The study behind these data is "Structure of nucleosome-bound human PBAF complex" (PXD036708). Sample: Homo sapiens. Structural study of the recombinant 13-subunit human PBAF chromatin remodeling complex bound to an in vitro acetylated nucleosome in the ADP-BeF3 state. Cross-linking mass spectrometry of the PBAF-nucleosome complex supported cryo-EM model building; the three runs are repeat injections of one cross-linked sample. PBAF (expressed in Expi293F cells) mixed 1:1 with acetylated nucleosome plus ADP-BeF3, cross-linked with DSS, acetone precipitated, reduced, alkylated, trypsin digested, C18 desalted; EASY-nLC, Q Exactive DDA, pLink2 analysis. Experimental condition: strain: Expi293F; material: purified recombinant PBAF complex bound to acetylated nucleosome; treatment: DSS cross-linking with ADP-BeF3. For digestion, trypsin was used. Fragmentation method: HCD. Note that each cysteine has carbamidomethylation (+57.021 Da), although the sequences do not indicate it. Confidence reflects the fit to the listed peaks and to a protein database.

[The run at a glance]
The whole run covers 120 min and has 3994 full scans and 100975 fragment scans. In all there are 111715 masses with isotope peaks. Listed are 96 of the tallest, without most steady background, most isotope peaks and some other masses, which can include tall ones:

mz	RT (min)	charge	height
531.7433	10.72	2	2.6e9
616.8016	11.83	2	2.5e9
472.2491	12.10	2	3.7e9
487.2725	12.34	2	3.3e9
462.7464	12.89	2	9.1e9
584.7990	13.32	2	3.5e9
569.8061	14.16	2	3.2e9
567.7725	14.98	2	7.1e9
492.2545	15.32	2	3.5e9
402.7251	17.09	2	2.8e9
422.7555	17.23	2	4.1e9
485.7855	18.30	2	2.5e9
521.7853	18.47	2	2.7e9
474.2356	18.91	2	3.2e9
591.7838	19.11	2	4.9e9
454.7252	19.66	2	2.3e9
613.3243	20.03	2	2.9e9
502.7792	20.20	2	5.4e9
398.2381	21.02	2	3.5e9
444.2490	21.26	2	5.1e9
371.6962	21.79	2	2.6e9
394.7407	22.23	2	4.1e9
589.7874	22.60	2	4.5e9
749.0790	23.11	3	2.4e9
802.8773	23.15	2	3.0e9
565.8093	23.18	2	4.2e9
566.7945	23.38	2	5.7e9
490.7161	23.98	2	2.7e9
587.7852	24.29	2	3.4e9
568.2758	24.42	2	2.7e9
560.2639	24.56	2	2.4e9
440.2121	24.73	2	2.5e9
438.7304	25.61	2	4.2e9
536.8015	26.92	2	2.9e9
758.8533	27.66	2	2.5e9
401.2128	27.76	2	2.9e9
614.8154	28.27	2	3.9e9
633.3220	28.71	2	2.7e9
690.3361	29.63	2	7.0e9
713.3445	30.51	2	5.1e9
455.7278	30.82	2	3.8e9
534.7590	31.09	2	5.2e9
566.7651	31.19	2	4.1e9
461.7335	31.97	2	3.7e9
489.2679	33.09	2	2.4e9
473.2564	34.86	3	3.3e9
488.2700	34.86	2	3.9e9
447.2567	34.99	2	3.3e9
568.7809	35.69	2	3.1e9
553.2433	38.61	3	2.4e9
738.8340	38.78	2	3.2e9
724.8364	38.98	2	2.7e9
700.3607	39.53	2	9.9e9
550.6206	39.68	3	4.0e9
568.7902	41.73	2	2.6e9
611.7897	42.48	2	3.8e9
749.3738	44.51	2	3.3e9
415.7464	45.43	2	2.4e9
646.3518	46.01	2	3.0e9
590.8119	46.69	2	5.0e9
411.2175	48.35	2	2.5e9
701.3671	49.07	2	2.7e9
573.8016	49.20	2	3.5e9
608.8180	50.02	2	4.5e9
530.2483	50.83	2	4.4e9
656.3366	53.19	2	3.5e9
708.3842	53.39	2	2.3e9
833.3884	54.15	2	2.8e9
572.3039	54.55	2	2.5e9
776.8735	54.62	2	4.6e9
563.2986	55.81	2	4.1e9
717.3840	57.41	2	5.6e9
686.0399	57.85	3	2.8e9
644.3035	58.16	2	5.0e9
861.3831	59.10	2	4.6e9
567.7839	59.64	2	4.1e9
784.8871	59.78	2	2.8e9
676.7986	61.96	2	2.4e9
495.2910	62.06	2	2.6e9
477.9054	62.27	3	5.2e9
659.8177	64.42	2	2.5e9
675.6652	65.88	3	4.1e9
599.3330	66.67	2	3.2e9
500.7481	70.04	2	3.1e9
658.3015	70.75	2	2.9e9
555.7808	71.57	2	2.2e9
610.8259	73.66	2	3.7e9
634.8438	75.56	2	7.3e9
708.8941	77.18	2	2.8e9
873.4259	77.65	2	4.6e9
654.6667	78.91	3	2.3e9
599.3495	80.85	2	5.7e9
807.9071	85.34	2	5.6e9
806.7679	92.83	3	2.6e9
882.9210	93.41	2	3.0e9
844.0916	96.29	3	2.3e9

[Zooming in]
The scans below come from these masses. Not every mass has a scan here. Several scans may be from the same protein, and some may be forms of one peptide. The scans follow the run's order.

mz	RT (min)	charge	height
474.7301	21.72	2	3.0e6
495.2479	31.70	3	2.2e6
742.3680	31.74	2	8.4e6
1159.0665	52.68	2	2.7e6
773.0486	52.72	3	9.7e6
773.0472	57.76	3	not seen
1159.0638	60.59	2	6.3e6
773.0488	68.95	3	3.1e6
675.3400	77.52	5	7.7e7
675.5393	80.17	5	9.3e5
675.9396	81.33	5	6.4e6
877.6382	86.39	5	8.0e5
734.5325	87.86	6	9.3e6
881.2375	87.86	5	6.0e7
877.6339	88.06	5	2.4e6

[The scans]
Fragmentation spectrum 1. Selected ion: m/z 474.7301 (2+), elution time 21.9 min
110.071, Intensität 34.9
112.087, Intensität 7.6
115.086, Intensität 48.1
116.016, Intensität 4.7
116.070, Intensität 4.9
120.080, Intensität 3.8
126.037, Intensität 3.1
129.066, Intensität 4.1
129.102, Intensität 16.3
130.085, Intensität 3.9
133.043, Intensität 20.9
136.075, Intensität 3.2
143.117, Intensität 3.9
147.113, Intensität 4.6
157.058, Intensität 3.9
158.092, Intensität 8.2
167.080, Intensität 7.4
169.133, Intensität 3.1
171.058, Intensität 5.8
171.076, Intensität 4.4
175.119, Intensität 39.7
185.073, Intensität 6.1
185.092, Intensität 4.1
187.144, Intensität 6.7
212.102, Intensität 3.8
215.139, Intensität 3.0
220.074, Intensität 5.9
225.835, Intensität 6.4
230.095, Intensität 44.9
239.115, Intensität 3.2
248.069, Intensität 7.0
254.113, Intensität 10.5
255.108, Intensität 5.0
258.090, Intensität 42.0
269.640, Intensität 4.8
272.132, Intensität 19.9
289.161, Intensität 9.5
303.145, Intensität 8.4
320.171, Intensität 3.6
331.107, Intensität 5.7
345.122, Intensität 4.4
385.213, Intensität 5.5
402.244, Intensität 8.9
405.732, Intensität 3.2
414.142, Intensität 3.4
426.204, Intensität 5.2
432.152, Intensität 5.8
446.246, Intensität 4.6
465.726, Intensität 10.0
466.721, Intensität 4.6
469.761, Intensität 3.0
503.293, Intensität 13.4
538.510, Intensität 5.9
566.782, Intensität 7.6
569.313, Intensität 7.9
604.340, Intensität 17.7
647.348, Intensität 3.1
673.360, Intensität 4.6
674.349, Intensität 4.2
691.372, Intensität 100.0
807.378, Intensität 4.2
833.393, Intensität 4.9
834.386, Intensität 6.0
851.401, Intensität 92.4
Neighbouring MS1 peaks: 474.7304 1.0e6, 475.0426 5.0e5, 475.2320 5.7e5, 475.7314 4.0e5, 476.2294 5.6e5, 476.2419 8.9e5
Peptide candidates:
1. PCSTTINR, 0.99
Source protein: SWI/SNF-related matrix-associated actin-dependent regulator of chromatin subfamily B member 1 (SMARCB1, Q12824)
Fragment annotation: 691.372 is y6 | 851.401 is y7 | 230.095 is a2 | 258.090 is b2 | 175.119 is y1 | 133.043 is immonium C(cam) | 272.132 is y2-NH3 | 604.340 is y5 | 503.293 is y4 | 465.726 is precursor-H2O^2+ | 289.161 is y2 | 402.244 is y3 | 158.092 is y1-NH3 | 112.087 is immonium R-NH3 | 248.069 is internal CS | 187.144 is internal TI-CO | 220.074 is internal CS-CO | 426.204 is y7^2+ | 833.393 is y7-H2O | 673.360 is y6-H2O | 345.122 is b3 | 674.349 is y6-NH3 | 215.139 is internal TI

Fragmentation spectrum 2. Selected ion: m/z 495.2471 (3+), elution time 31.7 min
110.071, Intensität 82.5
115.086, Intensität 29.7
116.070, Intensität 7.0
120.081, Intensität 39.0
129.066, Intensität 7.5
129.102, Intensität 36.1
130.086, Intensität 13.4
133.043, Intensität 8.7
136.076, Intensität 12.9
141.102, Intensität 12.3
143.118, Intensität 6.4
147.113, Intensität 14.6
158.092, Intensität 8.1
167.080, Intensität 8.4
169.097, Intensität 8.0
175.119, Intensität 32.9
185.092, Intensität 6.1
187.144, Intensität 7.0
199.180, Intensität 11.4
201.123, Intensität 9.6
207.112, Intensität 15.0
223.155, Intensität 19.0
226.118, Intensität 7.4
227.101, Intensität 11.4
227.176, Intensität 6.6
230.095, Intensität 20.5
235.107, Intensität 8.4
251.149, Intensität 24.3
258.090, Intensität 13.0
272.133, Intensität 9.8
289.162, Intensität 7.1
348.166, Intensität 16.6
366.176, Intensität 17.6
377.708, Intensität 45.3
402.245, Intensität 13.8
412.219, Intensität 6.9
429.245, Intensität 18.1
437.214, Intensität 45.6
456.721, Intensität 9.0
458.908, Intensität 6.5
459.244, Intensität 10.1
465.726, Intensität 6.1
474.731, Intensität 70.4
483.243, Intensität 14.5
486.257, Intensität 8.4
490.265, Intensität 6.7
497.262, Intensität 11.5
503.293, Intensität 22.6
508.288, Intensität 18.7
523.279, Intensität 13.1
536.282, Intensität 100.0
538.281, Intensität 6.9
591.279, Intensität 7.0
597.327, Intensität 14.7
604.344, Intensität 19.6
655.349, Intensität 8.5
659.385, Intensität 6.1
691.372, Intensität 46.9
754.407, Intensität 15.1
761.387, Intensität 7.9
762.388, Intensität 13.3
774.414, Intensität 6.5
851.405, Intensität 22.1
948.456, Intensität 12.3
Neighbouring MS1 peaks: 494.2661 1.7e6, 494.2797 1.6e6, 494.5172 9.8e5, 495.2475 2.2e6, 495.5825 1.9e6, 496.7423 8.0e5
Against scan 1, the neutral mass is about 535.27 Da heavier. Shared peaks include scan 1's y1, y2, y3, y4, y5, y6 and y7.
Peptide candidates:
1. HLDAVPCSTTINR, 0.99
Source protein: SWI/SNF-related matrix-associated actin-dependent regulator of chromatin subfamily B member 1 (SMARCB1, Q12824)
Fragment annotation: 536.282 is b5 | 110.071 is immonium H | 474.731 is y8^2+ | 691.372 is y6 | 437.214 is b4 | 175.119 is y1 | 251.149 is b2 | 503.293 is y4 | 851.405 is y7 | 230.095 is internal PC-CO | 604.344 is y5 | 223.155 is a2 | 508.288 is a5 | 366.176 is b3 | 348.166 is b3-H2O | 402.245 is y3 | 258.090 is internal PC | 948.456 is y8 | 272.133 is y2-NH3 | 133.043 is immonium C(cam) | 158.092 is y1-NH3 | 289.162 is y2 | 465.726 is y8-H2O^2+

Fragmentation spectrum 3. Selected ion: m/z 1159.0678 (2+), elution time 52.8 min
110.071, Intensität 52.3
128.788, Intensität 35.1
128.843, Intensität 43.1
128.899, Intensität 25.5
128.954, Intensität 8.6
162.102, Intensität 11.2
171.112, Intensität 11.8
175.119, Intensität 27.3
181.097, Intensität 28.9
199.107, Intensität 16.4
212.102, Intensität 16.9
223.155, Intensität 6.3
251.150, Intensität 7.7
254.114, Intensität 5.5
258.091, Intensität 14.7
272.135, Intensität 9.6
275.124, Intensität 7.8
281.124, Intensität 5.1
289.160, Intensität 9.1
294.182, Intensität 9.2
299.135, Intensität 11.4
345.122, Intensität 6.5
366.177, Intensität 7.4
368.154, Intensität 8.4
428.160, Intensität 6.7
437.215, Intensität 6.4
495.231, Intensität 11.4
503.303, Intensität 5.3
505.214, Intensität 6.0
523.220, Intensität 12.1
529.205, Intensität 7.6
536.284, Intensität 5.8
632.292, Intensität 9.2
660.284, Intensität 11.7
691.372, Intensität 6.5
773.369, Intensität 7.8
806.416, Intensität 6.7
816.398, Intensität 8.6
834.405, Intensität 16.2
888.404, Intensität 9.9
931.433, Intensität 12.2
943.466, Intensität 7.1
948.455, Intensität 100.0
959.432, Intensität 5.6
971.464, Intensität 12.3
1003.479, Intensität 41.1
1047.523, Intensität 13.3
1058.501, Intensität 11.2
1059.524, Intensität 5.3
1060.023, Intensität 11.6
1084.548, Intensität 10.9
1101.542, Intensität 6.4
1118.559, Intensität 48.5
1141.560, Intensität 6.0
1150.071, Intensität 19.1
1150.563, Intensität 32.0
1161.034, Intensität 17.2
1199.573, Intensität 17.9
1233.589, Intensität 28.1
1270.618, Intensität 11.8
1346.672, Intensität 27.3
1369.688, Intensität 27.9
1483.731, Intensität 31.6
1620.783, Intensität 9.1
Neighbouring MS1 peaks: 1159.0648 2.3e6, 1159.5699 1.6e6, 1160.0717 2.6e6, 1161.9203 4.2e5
Compared with scan 2, the neutral mass is about 833.40 Da heavier. Shared peaks include that scan's y1, y2, y6 and y8. Moved by the same mass: scan 2's b2 to 1084.548 (b10 here), b3 to 1199.573 (b11 here), b4 to 1270.618 (b12 here), b5 to 1369.688 (b13 here).
Peptide candidates:
1. PTLPNSSHHLDAVPCSTTINR, 0.99
Source protein: SWI/SNF-related matrix-associated actin-dependent regulator of chromatin subfamily B member 1 (SMARCB1, Q12824)
Fragment annotation: 948.455 is y8 | 110.071 is immonium H | 1118.559 is y10 | 1003.479 is y18^2+ | 1150.563 is precursor-NH3^2+ | 1483.731 is y13 | 181.097 is b2-H2O | 1233.589 is y11 | 1369.688 is b13 | 175.119 is y1 | 1346.672 is y12 | 1150.071 is precursor-H2O^2+ | 1199.573 is b11 | 212.102 is internal PN | 199.107 is b2 | 834.405 is b8 | 258.091 is internal PC | 1047.523 is y9 | 971.464 is b9 | 931.433 is y8-NH3 | 1270.618 is b12 | 171.112 is a2 | 660.284 is internal PNSSHH | 1060.023 is y19^2+ | 299.135 is internal PNS | 1084.548 is b10 | 272.135 is y2-NH3 | 294.182 is b3-H2O | 289.160 is y2 | 1620.783 is y14 | 816.398 is b8-H2O | 275.124 is internal HH | 251.150 is internal HL | 366.177 is internal HLD | 806.416 is a8 | 691.372 is y6 | 345.122 is internal PCS | 437.215 is internal HLDA | 1101.542 is y10-NH3 | 223.155 is internal HL-CO | 281.124 is internal PNS-H2O

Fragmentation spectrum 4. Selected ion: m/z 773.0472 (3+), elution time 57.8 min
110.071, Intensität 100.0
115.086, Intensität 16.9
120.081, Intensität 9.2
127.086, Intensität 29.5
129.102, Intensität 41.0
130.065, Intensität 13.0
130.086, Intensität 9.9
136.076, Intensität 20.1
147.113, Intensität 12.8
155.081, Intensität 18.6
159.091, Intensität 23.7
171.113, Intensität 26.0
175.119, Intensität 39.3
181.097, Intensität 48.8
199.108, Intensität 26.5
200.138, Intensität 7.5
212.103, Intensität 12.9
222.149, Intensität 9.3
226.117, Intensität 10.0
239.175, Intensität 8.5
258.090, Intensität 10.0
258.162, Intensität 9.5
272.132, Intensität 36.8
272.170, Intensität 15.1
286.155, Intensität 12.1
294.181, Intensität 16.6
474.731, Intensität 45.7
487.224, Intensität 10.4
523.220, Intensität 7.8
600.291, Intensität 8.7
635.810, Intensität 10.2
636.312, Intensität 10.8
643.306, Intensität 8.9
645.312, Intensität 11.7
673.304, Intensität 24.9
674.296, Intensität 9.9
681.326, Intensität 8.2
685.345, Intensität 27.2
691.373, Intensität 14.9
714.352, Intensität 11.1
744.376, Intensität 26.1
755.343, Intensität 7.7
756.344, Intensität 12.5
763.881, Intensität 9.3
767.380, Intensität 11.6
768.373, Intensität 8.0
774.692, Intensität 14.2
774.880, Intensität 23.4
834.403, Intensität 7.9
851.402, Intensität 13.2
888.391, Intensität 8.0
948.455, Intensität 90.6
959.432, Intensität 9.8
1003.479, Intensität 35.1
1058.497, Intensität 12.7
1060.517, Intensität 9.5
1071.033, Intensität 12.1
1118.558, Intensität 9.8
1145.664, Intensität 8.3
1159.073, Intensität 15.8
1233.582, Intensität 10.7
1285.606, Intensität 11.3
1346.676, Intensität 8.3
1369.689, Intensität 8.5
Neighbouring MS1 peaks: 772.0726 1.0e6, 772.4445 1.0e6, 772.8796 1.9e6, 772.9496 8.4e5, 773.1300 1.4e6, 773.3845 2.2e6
The same neutral mass as scan 3, in a different charge state, but 5 min later. The peaks in common include that scan's b13, y1, y6, y8, y10, y11, y12 and y18^2+.
Peptide candidates:
1. PTLPNSSHHLDAVPCSTTINR, 0.99
Source protein: SWI/SNF-related matrix-associated actin-dependent regulator of chromatin subfamily B member 1 (SMARCB1, Q12824)
Fragment annotation: 110.071 is immonium H | 948.455 is y8 | 181.097 is b2-H2O | 474.731 is y8^2+ | 175.119 is y1 | 272.132 is y2-NH3 | 1003.479 is y18^2+ | 685.345 is b13^2+ | 199.108 is b2 | 171.113 is a2 | 294.181 is b3-H2O | 1159.073 is precursor^2+ | 691.373 is y6 | 851.402 is y7 | 212.103 is internal PN | 767.380 is precursor-NH3^3+ | 636.312 is b12^2+ 13C | 1233.582 is y11 | 635.810 is b12^2+ | 258.090 is internal PC | 1118.558 is y10 | 600.291 is b11^2+ | 1369.689 is b13 | 1346.676 is y12 | 834.403 is b8

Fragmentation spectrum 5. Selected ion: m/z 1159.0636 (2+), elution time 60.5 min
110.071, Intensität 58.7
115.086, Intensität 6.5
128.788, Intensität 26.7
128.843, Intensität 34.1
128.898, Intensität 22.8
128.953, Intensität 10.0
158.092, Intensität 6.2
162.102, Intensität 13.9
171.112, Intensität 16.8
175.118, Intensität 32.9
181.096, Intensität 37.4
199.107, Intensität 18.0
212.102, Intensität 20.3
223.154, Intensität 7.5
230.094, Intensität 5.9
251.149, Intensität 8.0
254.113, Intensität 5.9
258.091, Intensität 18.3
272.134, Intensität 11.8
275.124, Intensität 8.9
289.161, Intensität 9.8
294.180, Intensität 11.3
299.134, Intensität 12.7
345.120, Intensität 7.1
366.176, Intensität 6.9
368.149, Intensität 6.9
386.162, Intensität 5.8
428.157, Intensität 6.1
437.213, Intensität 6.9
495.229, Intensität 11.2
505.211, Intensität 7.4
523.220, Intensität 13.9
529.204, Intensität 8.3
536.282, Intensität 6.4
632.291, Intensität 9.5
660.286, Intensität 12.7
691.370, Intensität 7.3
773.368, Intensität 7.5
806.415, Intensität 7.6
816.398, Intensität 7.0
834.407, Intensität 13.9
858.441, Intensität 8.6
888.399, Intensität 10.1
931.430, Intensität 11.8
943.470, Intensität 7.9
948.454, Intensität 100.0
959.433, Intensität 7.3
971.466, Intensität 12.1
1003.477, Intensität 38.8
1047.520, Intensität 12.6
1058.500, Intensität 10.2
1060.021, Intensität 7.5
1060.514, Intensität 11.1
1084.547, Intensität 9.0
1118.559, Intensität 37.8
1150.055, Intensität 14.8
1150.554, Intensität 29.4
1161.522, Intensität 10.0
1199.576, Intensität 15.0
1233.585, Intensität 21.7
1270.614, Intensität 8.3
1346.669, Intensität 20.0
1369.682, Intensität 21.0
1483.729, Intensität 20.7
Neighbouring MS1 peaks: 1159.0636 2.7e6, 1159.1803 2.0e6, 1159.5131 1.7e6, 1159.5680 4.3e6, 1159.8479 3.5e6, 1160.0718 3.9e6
Same neutral mass as scan 4, at another charge, but 3 min later. Recurring here: scan 4's b13, y1, y6, y8, y10, y11, y12 and y18^2+.
Peptide candidates:
1. PTLPNSSHHLDAVPCSTTINR, 0.99
Source protein: SWI/SNF-related matrix-associated actin-dependent regulator of chromatin subfamily B member 1 (SMARCB1, Q12824)
Fragment annotation: 948.454 is y8 | 110.071 is immonium H | 1003.477 is y18^2+ | 1118.559 is y10 | 181.096 is b2-H2O | 175.118 is y1 | 1150.554 is precursor-NH3^2+ | 1233.585 is y11 | 1369.682 is b13 | 1483.729 is y13 | 212.102 is internal PN | 1346.669 is y12 | 258.091 is internal PC | 199.107 is b2 | 171.112 is a2 | 1199.576 is b11 | 1150.055 is precursor-H2O^2+ | 834.407 is b8 | 523.220 is internal PNSSH | 299.134 is internal PNS | 660.286 is internal PNSSHH | 1047.520 is y9 | 971.466 is b9 | 931.430 is y8-NH3 | 272.134 is y2-NH3 | 294.180 is b3-H2O | 1060.514 is y19^2+ 13C | 289.161 is y2 | 1084.547 is b10 | 275.124 is internal HH | 1270.614 is b12 | 251.149 is internal HL | 943.470 is a9 | 806.415 is a8 | 1060.021 is y19^2+ | 223.154 is internal HL-CO | 691.370 is y6 | 345.120 is internal PCS | 816.398 is b8-H2O | 366.176 is internal HLD | 437.213 is internal HLDA | 158.092 is y1-NH3 | 230.094 is internal PC-CO

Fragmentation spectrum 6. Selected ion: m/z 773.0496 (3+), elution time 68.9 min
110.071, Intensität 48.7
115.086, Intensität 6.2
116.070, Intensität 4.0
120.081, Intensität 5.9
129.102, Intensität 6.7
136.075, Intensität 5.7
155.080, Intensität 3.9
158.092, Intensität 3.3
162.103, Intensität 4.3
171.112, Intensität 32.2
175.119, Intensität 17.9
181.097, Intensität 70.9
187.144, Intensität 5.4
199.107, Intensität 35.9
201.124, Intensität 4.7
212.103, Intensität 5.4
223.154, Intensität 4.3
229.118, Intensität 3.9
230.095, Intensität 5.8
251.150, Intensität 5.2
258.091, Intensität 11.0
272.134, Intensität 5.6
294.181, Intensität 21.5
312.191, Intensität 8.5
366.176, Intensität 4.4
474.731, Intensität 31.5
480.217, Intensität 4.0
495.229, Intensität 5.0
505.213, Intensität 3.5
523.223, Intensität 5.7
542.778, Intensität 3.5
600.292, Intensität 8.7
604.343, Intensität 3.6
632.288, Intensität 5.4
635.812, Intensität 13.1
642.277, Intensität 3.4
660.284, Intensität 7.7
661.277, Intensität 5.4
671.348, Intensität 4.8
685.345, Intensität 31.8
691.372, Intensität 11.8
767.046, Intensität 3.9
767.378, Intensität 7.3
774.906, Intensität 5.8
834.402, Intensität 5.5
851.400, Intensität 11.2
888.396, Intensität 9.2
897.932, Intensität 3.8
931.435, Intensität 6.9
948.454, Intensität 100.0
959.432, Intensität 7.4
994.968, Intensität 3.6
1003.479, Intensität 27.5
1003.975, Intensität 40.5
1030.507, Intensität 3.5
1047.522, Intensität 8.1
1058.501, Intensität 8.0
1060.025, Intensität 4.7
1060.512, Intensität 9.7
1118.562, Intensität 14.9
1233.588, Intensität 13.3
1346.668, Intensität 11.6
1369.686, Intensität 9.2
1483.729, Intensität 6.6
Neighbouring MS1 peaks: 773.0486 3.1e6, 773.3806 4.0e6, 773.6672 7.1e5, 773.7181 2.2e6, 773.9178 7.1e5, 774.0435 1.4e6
The same neutral mass as scan 3, at another charge, but 16 min later. Shared peaks include scan 3's y8, y9, y10, y11, y12, y13, y18^2+ and y19^2+.
Peptide candidates:
1. PTLPNSSHHLDAVPCSTTINR, 0.99
Source protein: SWI/SNF-related matrix-associated actin-dependent regulator of chromatin subfamily B member 1 (SMARCB1, Q12824)
Fragment annotation: 948.454 is y8 | 181.097 is b2-H2O | 110.071 is immonium H | 1003.975 is y18^2+ 13C | 199.107 is b2 | 171.112 is a2 | 685.345 is b13^2+ | 474.731 is y8^2+ | 1003.479 is y18^2+ | 294.181 is b3-H2O | 175.119 is y1 | 1118.562 is y10 | 1233.588 is y11 | 635.812 is b12^2+ | 691.372 is y6 | 1346.668 is y12 | 851.400 is y7 | 258.091 is internal PC | 1369.686 is b13 | 600.292 is b11^2+ | 312.191 is b3 | 1047.522 is y9 | 660.284 is internal PNSSHH | 767.378 is precursor-NH3^3+ | 931.435 is y8-NH3 | 1483.729 is y13 | 230.095 is internal PC-CO | 523.223 is internal PNSSH | 272.134 is y2-NH3 | 834.402 is b8 | 212.103 is internal PN | 251.150 is internal HL | 201.124 is internal LD-CO | 1060.025 is y19^2+ | 366.176 is internal HLD | 223.154 is internal HL-CO | 229.118 is internal LD | 767.046 is precursor-H2O^3+ | 897.932 is y16^2+ | 604.343 is y5 | 994.968 is y18-NH3^2+ | 542.778 is b10^2+ | 158.092 is y1-NH3

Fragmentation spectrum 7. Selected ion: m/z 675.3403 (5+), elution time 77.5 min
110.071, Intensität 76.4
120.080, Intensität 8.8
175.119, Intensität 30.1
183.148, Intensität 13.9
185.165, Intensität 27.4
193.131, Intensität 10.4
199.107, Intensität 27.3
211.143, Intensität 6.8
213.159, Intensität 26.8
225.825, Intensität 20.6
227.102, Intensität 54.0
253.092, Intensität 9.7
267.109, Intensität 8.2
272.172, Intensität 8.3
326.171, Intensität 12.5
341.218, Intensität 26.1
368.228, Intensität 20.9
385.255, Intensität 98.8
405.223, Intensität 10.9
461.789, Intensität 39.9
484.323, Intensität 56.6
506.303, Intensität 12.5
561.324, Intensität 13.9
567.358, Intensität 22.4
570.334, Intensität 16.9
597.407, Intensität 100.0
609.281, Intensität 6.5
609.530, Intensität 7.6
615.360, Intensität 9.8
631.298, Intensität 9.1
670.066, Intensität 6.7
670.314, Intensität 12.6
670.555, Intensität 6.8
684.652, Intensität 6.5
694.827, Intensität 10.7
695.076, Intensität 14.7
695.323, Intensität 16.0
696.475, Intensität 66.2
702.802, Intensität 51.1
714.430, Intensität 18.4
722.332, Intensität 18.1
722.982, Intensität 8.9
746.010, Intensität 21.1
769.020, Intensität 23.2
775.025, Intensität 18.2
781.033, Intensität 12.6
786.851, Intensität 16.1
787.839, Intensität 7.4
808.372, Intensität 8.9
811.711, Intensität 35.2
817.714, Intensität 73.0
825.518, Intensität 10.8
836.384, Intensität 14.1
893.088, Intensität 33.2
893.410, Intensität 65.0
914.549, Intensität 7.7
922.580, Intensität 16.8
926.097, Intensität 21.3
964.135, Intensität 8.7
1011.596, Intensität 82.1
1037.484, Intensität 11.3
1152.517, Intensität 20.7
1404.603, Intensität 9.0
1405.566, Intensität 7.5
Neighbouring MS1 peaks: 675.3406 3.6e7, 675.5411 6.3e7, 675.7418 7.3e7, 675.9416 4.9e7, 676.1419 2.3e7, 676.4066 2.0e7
Peptide candidates:
1. RTFPLCFDDHDPAVIHENASQPEVLVPIR, 0.99
Source protein: SWI/SNF-related matrix-associated actin-dependent regulator of chromatin subfamily B member 1 (SMARCB1, Q12824)
Fragment annotation: 597.407 is y5 | 385.255 is y3 | 110.071 is immonium H | 817.714 is b21^3+ | 696.475 is y6 | 484.323 is y4 | 227.102 is internal PE | 702.802 is b11^2+ | 461.789 is y8^2+ | 175.119 is y1 | 185.165 is internal VI-CO | 199.107 is internal PE-CO | 213.159 is internal VI | 926.097 is b24^3+ | 746.010 is b19^3+ | 368.228 is y3-NH3 | 1152.517 is b9 | 775.025 is b20^3+ | 722.332 is b18^3+ | 922.580 is y8 | 786.851 is b13^2+ | 836.384 is b14^2+ | 183.148 is internal PL-CO | 326.171 is internal PEV | 1037.484 is b8 | 405.223 is b3 | 825.518 is y7 | 193.131 is y3^2+ | 615.360 is b5 | 253.092 is internal DH | 1404.603 is b11 | 120.080 is immonium F | 267.109 is internal HE | 211.143 is internal PL

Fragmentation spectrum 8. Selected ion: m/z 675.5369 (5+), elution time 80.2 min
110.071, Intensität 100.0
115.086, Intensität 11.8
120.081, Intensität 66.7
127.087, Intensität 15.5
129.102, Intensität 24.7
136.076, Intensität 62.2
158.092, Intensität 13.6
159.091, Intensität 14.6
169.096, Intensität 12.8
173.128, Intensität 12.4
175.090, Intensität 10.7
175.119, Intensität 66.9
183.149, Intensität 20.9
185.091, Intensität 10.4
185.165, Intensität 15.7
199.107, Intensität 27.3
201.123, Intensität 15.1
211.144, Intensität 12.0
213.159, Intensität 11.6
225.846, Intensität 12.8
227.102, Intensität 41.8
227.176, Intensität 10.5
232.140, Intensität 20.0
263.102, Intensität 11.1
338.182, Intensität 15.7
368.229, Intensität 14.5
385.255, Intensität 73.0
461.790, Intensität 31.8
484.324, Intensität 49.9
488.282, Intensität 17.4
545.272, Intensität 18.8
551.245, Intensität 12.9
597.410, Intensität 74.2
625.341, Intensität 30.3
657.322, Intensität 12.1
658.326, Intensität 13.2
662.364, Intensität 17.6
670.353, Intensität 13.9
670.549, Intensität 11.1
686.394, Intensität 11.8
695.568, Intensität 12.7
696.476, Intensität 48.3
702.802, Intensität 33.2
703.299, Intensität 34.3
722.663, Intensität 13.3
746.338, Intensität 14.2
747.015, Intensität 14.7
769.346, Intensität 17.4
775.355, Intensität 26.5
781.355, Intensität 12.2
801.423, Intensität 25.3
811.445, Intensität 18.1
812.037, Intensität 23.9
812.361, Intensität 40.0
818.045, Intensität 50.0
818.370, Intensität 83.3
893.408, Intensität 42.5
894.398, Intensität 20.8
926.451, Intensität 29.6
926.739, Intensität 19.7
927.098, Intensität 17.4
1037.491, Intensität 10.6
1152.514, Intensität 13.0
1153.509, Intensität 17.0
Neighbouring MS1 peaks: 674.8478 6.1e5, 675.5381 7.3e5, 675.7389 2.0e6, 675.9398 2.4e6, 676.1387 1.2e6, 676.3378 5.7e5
Compared with scan 7, the neutral mass is about 0.98 Da heavier. Shared peaks include that scan's b9, b11^2+, y1, y3, y4, y5, y6 and y8^2+. Moved by the same mass, divided by the ion's charge: that scan's b18^3+ to 722.663, b19^3+ to 746.338, b20^3+ to 775.355, b21^3+ to 818.045.
Peptide candidates:
1. RTFPLCFDDHDPAVIHEN(+0.98)ASQPEVLVPIR, 0.55
2. RTFPLCFDDHDPAVIHENASQ(+0.98)PEVLVPIR, 0.05
3. RTFPLCFDDHDPAVIHENASQPEVLVPIR with an M+1 precursor, 0.05
Source protein: SWI/SNF-related matrix-associated actin-dependent regulator of chromatin subfamily B member 1 (SMARCB1, Q12824), if the peptide is right
Fragment annotation (first sequence): 110.071 is immonium H | 597.410 is y5 | 385.255 is y3 | 175.119 is y1 | 120.081 is immonium F | 818.045 is b21^3+ | 484.324 is y4 | 696.476 is y6 | 893.408 is b23^3+ | 227.102 is internal PE | 703.299 is b11^2+ 13C | 702.802 is b11^2+ | 461.790 is y8^2+ | 199.107 is internal PE-CO | 775.355 is b20^3+ | 183.149 is internal PL-CO | 662.364 is y12^2+ | 1153.509 is b20-H2O^2+ | 185.165 is internal VI-CO | 368.229 is y3-NH3 | 746.338 is b19^3+ | 158.092 is y1-NH3 | 722.663 is b18^3+ | 1152.514 is b9 | 169.096 is internal PA | 211.144 is internal PL | 213.159 is internal VI | 263.102 is internal FD | 1037.491 is b8

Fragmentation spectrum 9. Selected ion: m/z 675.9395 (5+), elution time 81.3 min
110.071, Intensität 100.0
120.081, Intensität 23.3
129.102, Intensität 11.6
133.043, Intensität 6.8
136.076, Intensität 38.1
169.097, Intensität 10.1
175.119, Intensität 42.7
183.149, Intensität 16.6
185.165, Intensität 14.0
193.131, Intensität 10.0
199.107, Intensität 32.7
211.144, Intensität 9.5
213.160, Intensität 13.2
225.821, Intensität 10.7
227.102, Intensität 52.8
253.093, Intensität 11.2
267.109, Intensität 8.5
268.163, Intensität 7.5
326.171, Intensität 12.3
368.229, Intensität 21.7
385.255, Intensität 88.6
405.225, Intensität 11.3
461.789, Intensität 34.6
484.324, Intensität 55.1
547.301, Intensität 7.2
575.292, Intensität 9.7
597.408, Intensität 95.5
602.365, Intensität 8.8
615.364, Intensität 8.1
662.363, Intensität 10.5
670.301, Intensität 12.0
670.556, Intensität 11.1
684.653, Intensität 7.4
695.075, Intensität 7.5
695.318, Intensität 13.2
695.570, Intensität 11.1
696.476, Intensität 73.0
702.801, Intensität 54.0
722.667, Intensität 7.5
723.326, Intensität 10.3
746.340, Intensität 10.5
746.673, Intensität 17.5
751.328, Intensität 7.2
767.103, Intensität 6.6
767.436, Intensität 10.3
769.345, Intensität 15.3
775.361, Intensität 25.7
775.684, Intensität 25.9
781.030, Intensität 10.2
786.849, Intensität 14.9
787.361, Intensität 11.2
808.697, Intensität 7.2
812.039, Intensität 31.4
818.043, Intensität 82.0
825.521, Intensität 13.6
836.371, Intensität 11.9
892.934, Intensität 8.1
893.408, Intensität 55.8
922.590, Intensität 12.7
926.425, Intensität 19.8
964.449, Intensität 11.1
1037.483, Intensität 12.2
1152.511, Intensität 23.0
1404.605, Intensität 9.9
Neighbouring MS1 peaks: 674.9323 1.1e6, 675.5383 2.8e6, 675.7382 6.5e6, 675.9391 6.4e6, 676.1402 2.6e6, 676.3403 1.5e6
Peptide candidates:
1. RTFPLCFDDHDPAVIHEN(+0.98)ASQPEVLVPIR with an M+2 precursor, 0.50
2. RTFPLCFDDHDPAVIHENASQPEVLVPIR with an M+3 precursor, 0.35
3. RTFPLCFDDHDPAVIHENASQ(+0.98)PEVLVPIR with an M+2 precursor, 0.05
The 1 Da shift has two readings: isotope or deamidation.
Source protein: SWI/SNF-related matrix-associated actin-dependent regulator of chromatin subfamily B member 1 (SMARCB1, Q12824)
Fragment annotation (first sequence): 110.071 is immonium H | 597.408 is y5 | 385.255 is y3 | 818.043 is b21^3+ | 696.476 is y6 | 893.408 is b23^3+ | 484.324 is y4 | 702.801 is b11^2+ | 227.102 is internal PE | 175.119 is y1 | 461.789 is y8^2+ | 199.107 is internal PE-CO | 775.361 is b20^3+ | 120.081 is immonium F | 1152.511 is b9 | 368.229 is y3-NH3 | 926.425 is b24^3+ | 746.673 is b19^3+ 13C | 183.149 is internal PL-CO | 786.849 is b13^2+ | 185.165 is internal VI-CO | 825.521 is y7 | 213.160 is internal VI | 326.171 is internal PEV | 1037.483 is b8 | 836.371 is b14^2+ | 405.225 is b3 | 253.093 is internal DH | 746.340 is b19^3+ | 662.363 is y12^2+ | 169.097 is internal PA | 193.131 is y3^2+ | 1404.605 is b11 | 211.144 is internal PL | 267.109 is internal HE | 615.364 is b5 | 892.934 is b15^2+ | 722.667 is b18^3+ | 268.163 is internal PAV | 751.328 is b12^2+ | 133.043 is immonium C(cam)

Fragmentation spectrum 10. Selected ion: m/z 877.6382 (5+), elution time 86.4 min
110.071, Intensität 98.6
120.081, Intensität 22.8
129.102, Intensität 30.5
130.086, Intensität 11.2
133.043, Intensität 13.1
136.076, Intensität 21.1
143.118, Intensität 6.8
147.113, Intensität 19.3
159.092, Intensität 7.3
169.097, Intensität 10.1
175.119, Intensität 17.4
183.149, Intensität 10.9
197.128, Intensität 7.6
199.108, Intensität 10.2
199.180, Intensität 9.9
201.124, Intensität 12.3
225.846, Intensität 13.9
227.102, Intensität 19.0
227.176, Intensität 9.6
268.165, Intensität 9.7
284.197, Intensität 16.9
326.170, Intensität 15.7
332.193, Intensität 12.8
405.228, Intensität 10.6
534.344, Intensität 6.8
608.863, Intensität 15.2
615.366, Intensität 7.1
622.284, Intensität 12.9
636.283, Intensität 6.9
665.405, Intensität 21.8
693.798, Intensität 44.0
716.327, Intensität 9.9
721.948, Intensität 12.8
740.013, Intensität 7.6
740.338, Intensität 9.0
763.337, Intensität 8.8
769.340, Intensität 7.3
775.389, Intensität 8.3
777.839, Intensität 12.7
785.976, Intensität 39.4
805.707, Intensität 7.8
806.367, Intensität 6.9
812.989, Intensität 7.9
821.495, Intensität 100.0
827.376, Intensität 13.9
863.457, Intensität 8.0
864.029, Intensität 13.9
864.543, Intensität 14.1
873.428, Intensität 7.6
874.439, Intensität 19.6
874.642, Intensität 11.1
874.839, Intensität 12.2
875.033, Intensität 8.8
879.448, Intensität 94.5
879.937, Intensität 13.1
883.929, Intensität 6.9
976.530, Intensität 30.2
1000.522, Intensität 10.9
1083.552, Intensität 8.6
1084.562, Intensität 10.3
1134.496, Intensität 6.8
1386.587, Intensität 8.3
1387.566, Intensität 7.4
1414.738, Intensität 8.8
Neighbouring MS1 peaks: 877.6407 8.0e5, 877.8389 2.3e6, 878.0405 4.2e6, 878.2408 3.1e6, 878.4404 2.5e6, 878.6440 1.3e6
Peptide candidates:
1. RTFPLCFD(-18.01)DHDPAVIHENASQPEVLVPIRLDMEIDGQK, 0.20
2. RTFPLCFDD(-18.01)HDPAVIHENASQPEVLVPIRLDMEIDGQK, 0.20
Localization is not certain.
Source protein: SWI/SNF-related matrix-associated actin-dependent regulator of chromatin subfamily B member 1 (SMARCB1, Q12824), if the peptide is right
Fragment annotation (first sequence): 110.071 is immonium H | 693.798 is b11^2+ | 129.102 is y1-H2O | 976.530 is y17^2+ | 120.081 is immonium F | 147.113 is y1 | 284.197 is internal AVI | 326.170 is internal PEV | 827.376 is b14^2+ | 133.043 is immonium C(cam) | 332.193 is y3 | 777.839 is b13^2+ | 130.086 is y1-NH3 | 405.228 is b3 | 716.327 is b18^3+ | 268.165 is internal PAV | 1414.738 is y12 | 775.389 is b6 | 1386.587 is b11 | 740.013 is b19^3+ | 769.340 is b13-NH3^2+ | 615.366 is b5 | 883.929 is b15^2+ | 636.283 is b10^2+ | 1134.496 is b9

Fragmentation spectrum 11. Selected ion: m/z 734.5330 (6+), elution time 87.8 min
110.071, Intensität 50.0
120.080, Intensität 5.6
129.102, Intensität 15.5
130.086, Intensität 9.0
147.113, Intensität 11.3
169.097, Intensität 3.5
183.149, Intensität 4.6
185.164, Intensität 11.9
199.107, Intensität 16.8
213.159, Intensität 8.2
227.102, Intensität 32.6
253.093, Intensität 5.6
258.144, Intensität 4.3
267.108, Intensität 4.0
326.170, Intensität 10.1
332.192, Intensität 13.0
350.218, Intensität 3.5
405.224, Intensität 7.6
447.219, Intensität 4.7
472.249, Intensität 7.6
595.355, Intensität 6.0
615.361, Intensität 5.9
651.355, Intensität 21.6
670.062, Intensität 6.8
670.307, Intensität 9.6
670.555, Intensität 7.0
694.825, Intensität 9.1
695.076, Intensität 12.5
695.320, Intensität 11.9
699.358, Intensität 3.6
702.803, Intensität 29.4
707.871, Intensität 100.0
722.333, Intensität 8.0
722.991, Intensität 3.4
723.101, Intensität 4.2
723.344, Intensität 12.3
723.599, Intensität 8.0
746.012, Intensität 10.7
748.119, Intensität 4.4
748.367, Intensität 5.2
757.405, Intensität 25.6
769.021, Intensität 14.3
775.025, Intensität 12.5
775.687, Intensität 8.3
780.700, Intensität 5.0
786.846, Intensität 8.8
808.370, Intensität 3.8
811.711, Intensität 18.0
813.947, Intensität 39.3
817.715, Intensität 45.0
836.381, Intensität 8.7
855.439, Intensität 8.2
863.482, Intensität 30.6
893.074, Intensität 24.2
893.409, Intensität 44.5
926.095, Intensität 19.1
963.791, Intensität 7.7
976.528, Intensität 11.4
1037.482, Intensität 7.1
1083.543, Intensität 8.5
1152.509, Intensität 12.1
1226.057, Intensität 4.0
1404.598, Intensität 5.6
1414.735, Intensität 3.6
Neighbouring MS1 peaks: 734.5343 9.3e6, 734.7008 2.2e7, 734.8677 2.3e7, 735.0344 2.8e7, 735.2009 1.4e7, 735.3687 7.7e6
Compared with scan 7, this peptide measures about 1029.49 Da heavier. Shared peaks include scan 7's b11^2+, b13^2+, b14^2+, b18^3+, b19^3+, b20^3+, b21^3+ and b24^3+. Shifted by that mass, divided by the ion's charge: scan 7's y3 to 1414.735 (y12 here), y3^2+ to 707.871 (y12^2+ here), y8^2+ to 976.528 (y17^2+ here).
Peptide candidates:
1. RTFPLCFDDHDPAVIHENASQPEVLVPIRLDMEIDGQK, 0.90
Source protein: SWI/SNF-related matrix-associated actin-dependent regulator of chromatin subfamily B member 1 (SMARCB1, Q12824)
Fragment annotation: 707.871 is y12^2+ | 110.071 is immonium H | 817.715 is b21^3+ | 893.409 is b23^3+ 13C | 813.947 is y14^2+ | 227.102 is internal PE | 863.482 is y15^2+ | 702.803 is b11^2+ | 757.405 is y13^2+ | 893.074 is b23^3+ | 651.355 is y17^3+ | 926.095 is b24^3+ | 199.107 is internal PE-CO | 129.102 is y1-H2O | 332.192 is y3 | 775.025 is b20^3+ | 1152.509 is b9 | 185.164 is internal VI-CO | 976.528 is y17^2+ | 147.113 is y1 | 746.012 is b19^3+ | 326.170 is internal PEV | 130.086 is y1-NH3 | 786.846 is b13^2+ | 836.381 is b14^2+ | 213.159 is internal VI | 722.333 is b18^3+ | 963.791 is b25^3+ | 405.224 is b3 | 472.249 is y12^3+ | 1037.482 is b8 | 595.355 is internal PIRLD | 615.361 is b5 | 253.093 is internal DH | 1404.598 is b11 | 120.080 is immonium F | 447.219 is y4 | 258.144 is y2-NH3 | 267.108 is internal HE | 1226.057 is b21^2+ | 1414.735 is y12 | 699.358 is y12-NH3^2+ | 169.097 is internal PA | 350.218 is internal VIH

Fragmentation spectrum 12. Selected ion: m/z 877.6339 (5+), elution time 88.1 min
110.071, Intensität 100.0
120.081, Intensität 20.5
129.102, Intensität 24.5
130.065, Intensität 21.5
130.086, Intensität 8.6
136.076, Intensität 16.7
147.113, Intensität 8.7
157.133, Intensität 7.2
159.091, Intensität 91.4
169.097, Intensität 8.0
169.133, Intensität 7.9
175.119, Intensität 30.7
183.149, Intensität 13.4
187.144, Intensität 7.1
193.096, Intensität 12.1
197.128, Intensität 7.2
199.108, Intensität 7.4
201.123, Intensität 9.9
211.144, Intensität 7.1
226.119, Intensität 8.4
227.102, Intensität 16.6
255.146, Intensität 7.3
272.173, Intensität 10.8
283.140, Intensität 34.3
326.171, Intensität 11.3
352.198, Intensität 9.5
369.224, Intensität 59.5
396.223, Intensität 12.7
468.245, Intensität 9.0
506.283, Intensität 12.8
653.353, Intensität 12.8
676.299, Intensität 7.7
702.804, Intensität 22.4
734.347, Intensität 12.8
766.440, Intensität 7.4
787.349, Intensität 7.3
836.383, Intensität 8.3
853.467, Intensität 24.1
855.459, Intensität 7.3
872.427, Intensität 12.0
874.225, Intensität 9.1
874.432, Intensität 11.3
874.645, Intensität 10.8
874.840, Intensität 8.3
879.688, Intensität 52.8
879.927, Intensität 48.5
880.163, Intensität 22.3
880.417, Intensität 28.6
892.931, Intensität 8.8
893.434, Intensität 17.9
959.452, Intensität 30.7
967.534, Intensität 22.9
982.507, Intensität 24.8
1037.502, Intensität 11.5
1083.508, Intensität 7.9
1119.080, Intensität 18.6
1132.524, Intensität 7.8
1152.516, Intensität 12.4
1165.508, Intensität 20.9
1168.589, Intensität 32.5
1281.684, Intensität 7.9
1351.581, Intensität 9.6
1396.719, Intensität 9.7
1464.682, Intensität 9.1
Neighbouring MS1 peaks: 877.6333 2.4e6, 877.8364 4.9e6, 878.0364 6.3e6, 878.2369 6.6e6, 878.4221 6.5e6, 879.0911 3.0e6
Peptide candidates:
1. RTFPLCFDDHDPAVIHENASQPEVLVPIRLDMEID(-18.01)GQK, 0.15
2. RTFPLCFDDHDPAVIHENASQPEVLVPIRLD(-18.01)MEIDGQK, 0.15
3. RTFPLCFDDHDPAVIHENASQPEVLVPIRLDME(-18.01)IDGQK, 0.05
Localization is not certain.
Source protein: SWI/SNF-related matrix-associated actin-dependent regulator of chromatin subfamily B member 1 (SMARCB1, Q12824), if the peptide is right
Fragment annotation (first sequence): 110.071 is immonium H | 1168.589 is y10-H2O | 129.102 is y1-H2O | 967.534 is y17^2+ | 702.804 is b11^2+ | 120.081 is immonium F | 893.434 is b15^2+ 13C | 1152.516 is b9 | 1037.502 is b8 | 326.171 is internal PEV | 874.432 is precursor-NH3^5+ 13C | 1396.719 is y12 | 874.225 is precursor-NH3^5+ | 892.931 is b15^2+ | 147.113 is y1 | 130.086 is y1-NH3 | 836.383 is b14^2+ | 1281.684 is y11-H2O

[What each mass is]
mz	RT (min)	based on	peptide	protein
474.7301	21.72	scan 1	PCSTTINR	SMARCB1
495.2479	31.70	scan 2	HLDAVPCSTTINR	SMARCB1
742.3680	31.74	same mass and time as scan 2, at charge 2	HLDAVPCSTTINR	SMARCB1
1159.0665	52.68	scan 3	PTLPNSSHHLDAVPCSTTINR	SMARCB1
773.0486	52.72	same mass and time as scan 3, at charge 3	PTLPNSSHHLDAVPCSTTINR	SMARCB1
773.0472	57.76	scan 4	PTLPNSSHHLDAVPCSTTINR	SMARCB1
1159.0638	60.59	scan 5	PTLPNSSHHLDAVPCSTTINR	SMARCB1
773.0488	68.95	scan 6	PTLPNSSHHLDAVPCSTTINR	SMARCB1
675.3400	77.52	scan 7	RTFPLCFDDHDPAVIHENASQPEVLVPIR	SMARCB1
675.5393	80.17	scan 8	RTFPLCFDDHDPAVIHEN(+0.98)ASQPEVLVPIR (uncertain)	SMARCB1, if the peptide is right
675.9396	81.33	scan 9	RTFPLCFDDHDPAVIHEN(+0.98)ASQPEVLVPIR with an M+2 precursor (uncertain)	SMARCB1
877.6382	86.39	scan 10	RTFPLCFD(-18.01)DHDPAVIHENASQPEVLVPIRLDMEIDGQK (only a guess)	SMARCB1, if the peptide is right
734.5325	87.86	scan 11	RTFPLCFDDHDPAVIHENASQPEVLVPIRLDMEIDGQK	SMARCB1
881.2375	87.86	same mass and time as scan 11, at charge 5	RTFPLCFDDHDPAVIHENASQPEVLVPIRLDMEIDGQK	SMARCB1
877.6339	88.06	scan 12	RTFPLCFDDHDPAVIHENASQPEVLVPIRLDMEID(-18.01)GQK (only a guess)	SMARCB1, if the peptide is right

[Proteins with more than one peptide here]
- Scans 1, 2, 3, 4, 5, 6, 7, 9 and 11: 5 peptides of SWI/SNF-related matrix-associated actin-dependent regulator of chromatin subfamily B member 1 (SMARCB1, Q12824). These scans cover residues 133-153 and 162-199 of its 385 residues. Scans 8, 10 and 12 may belong here too.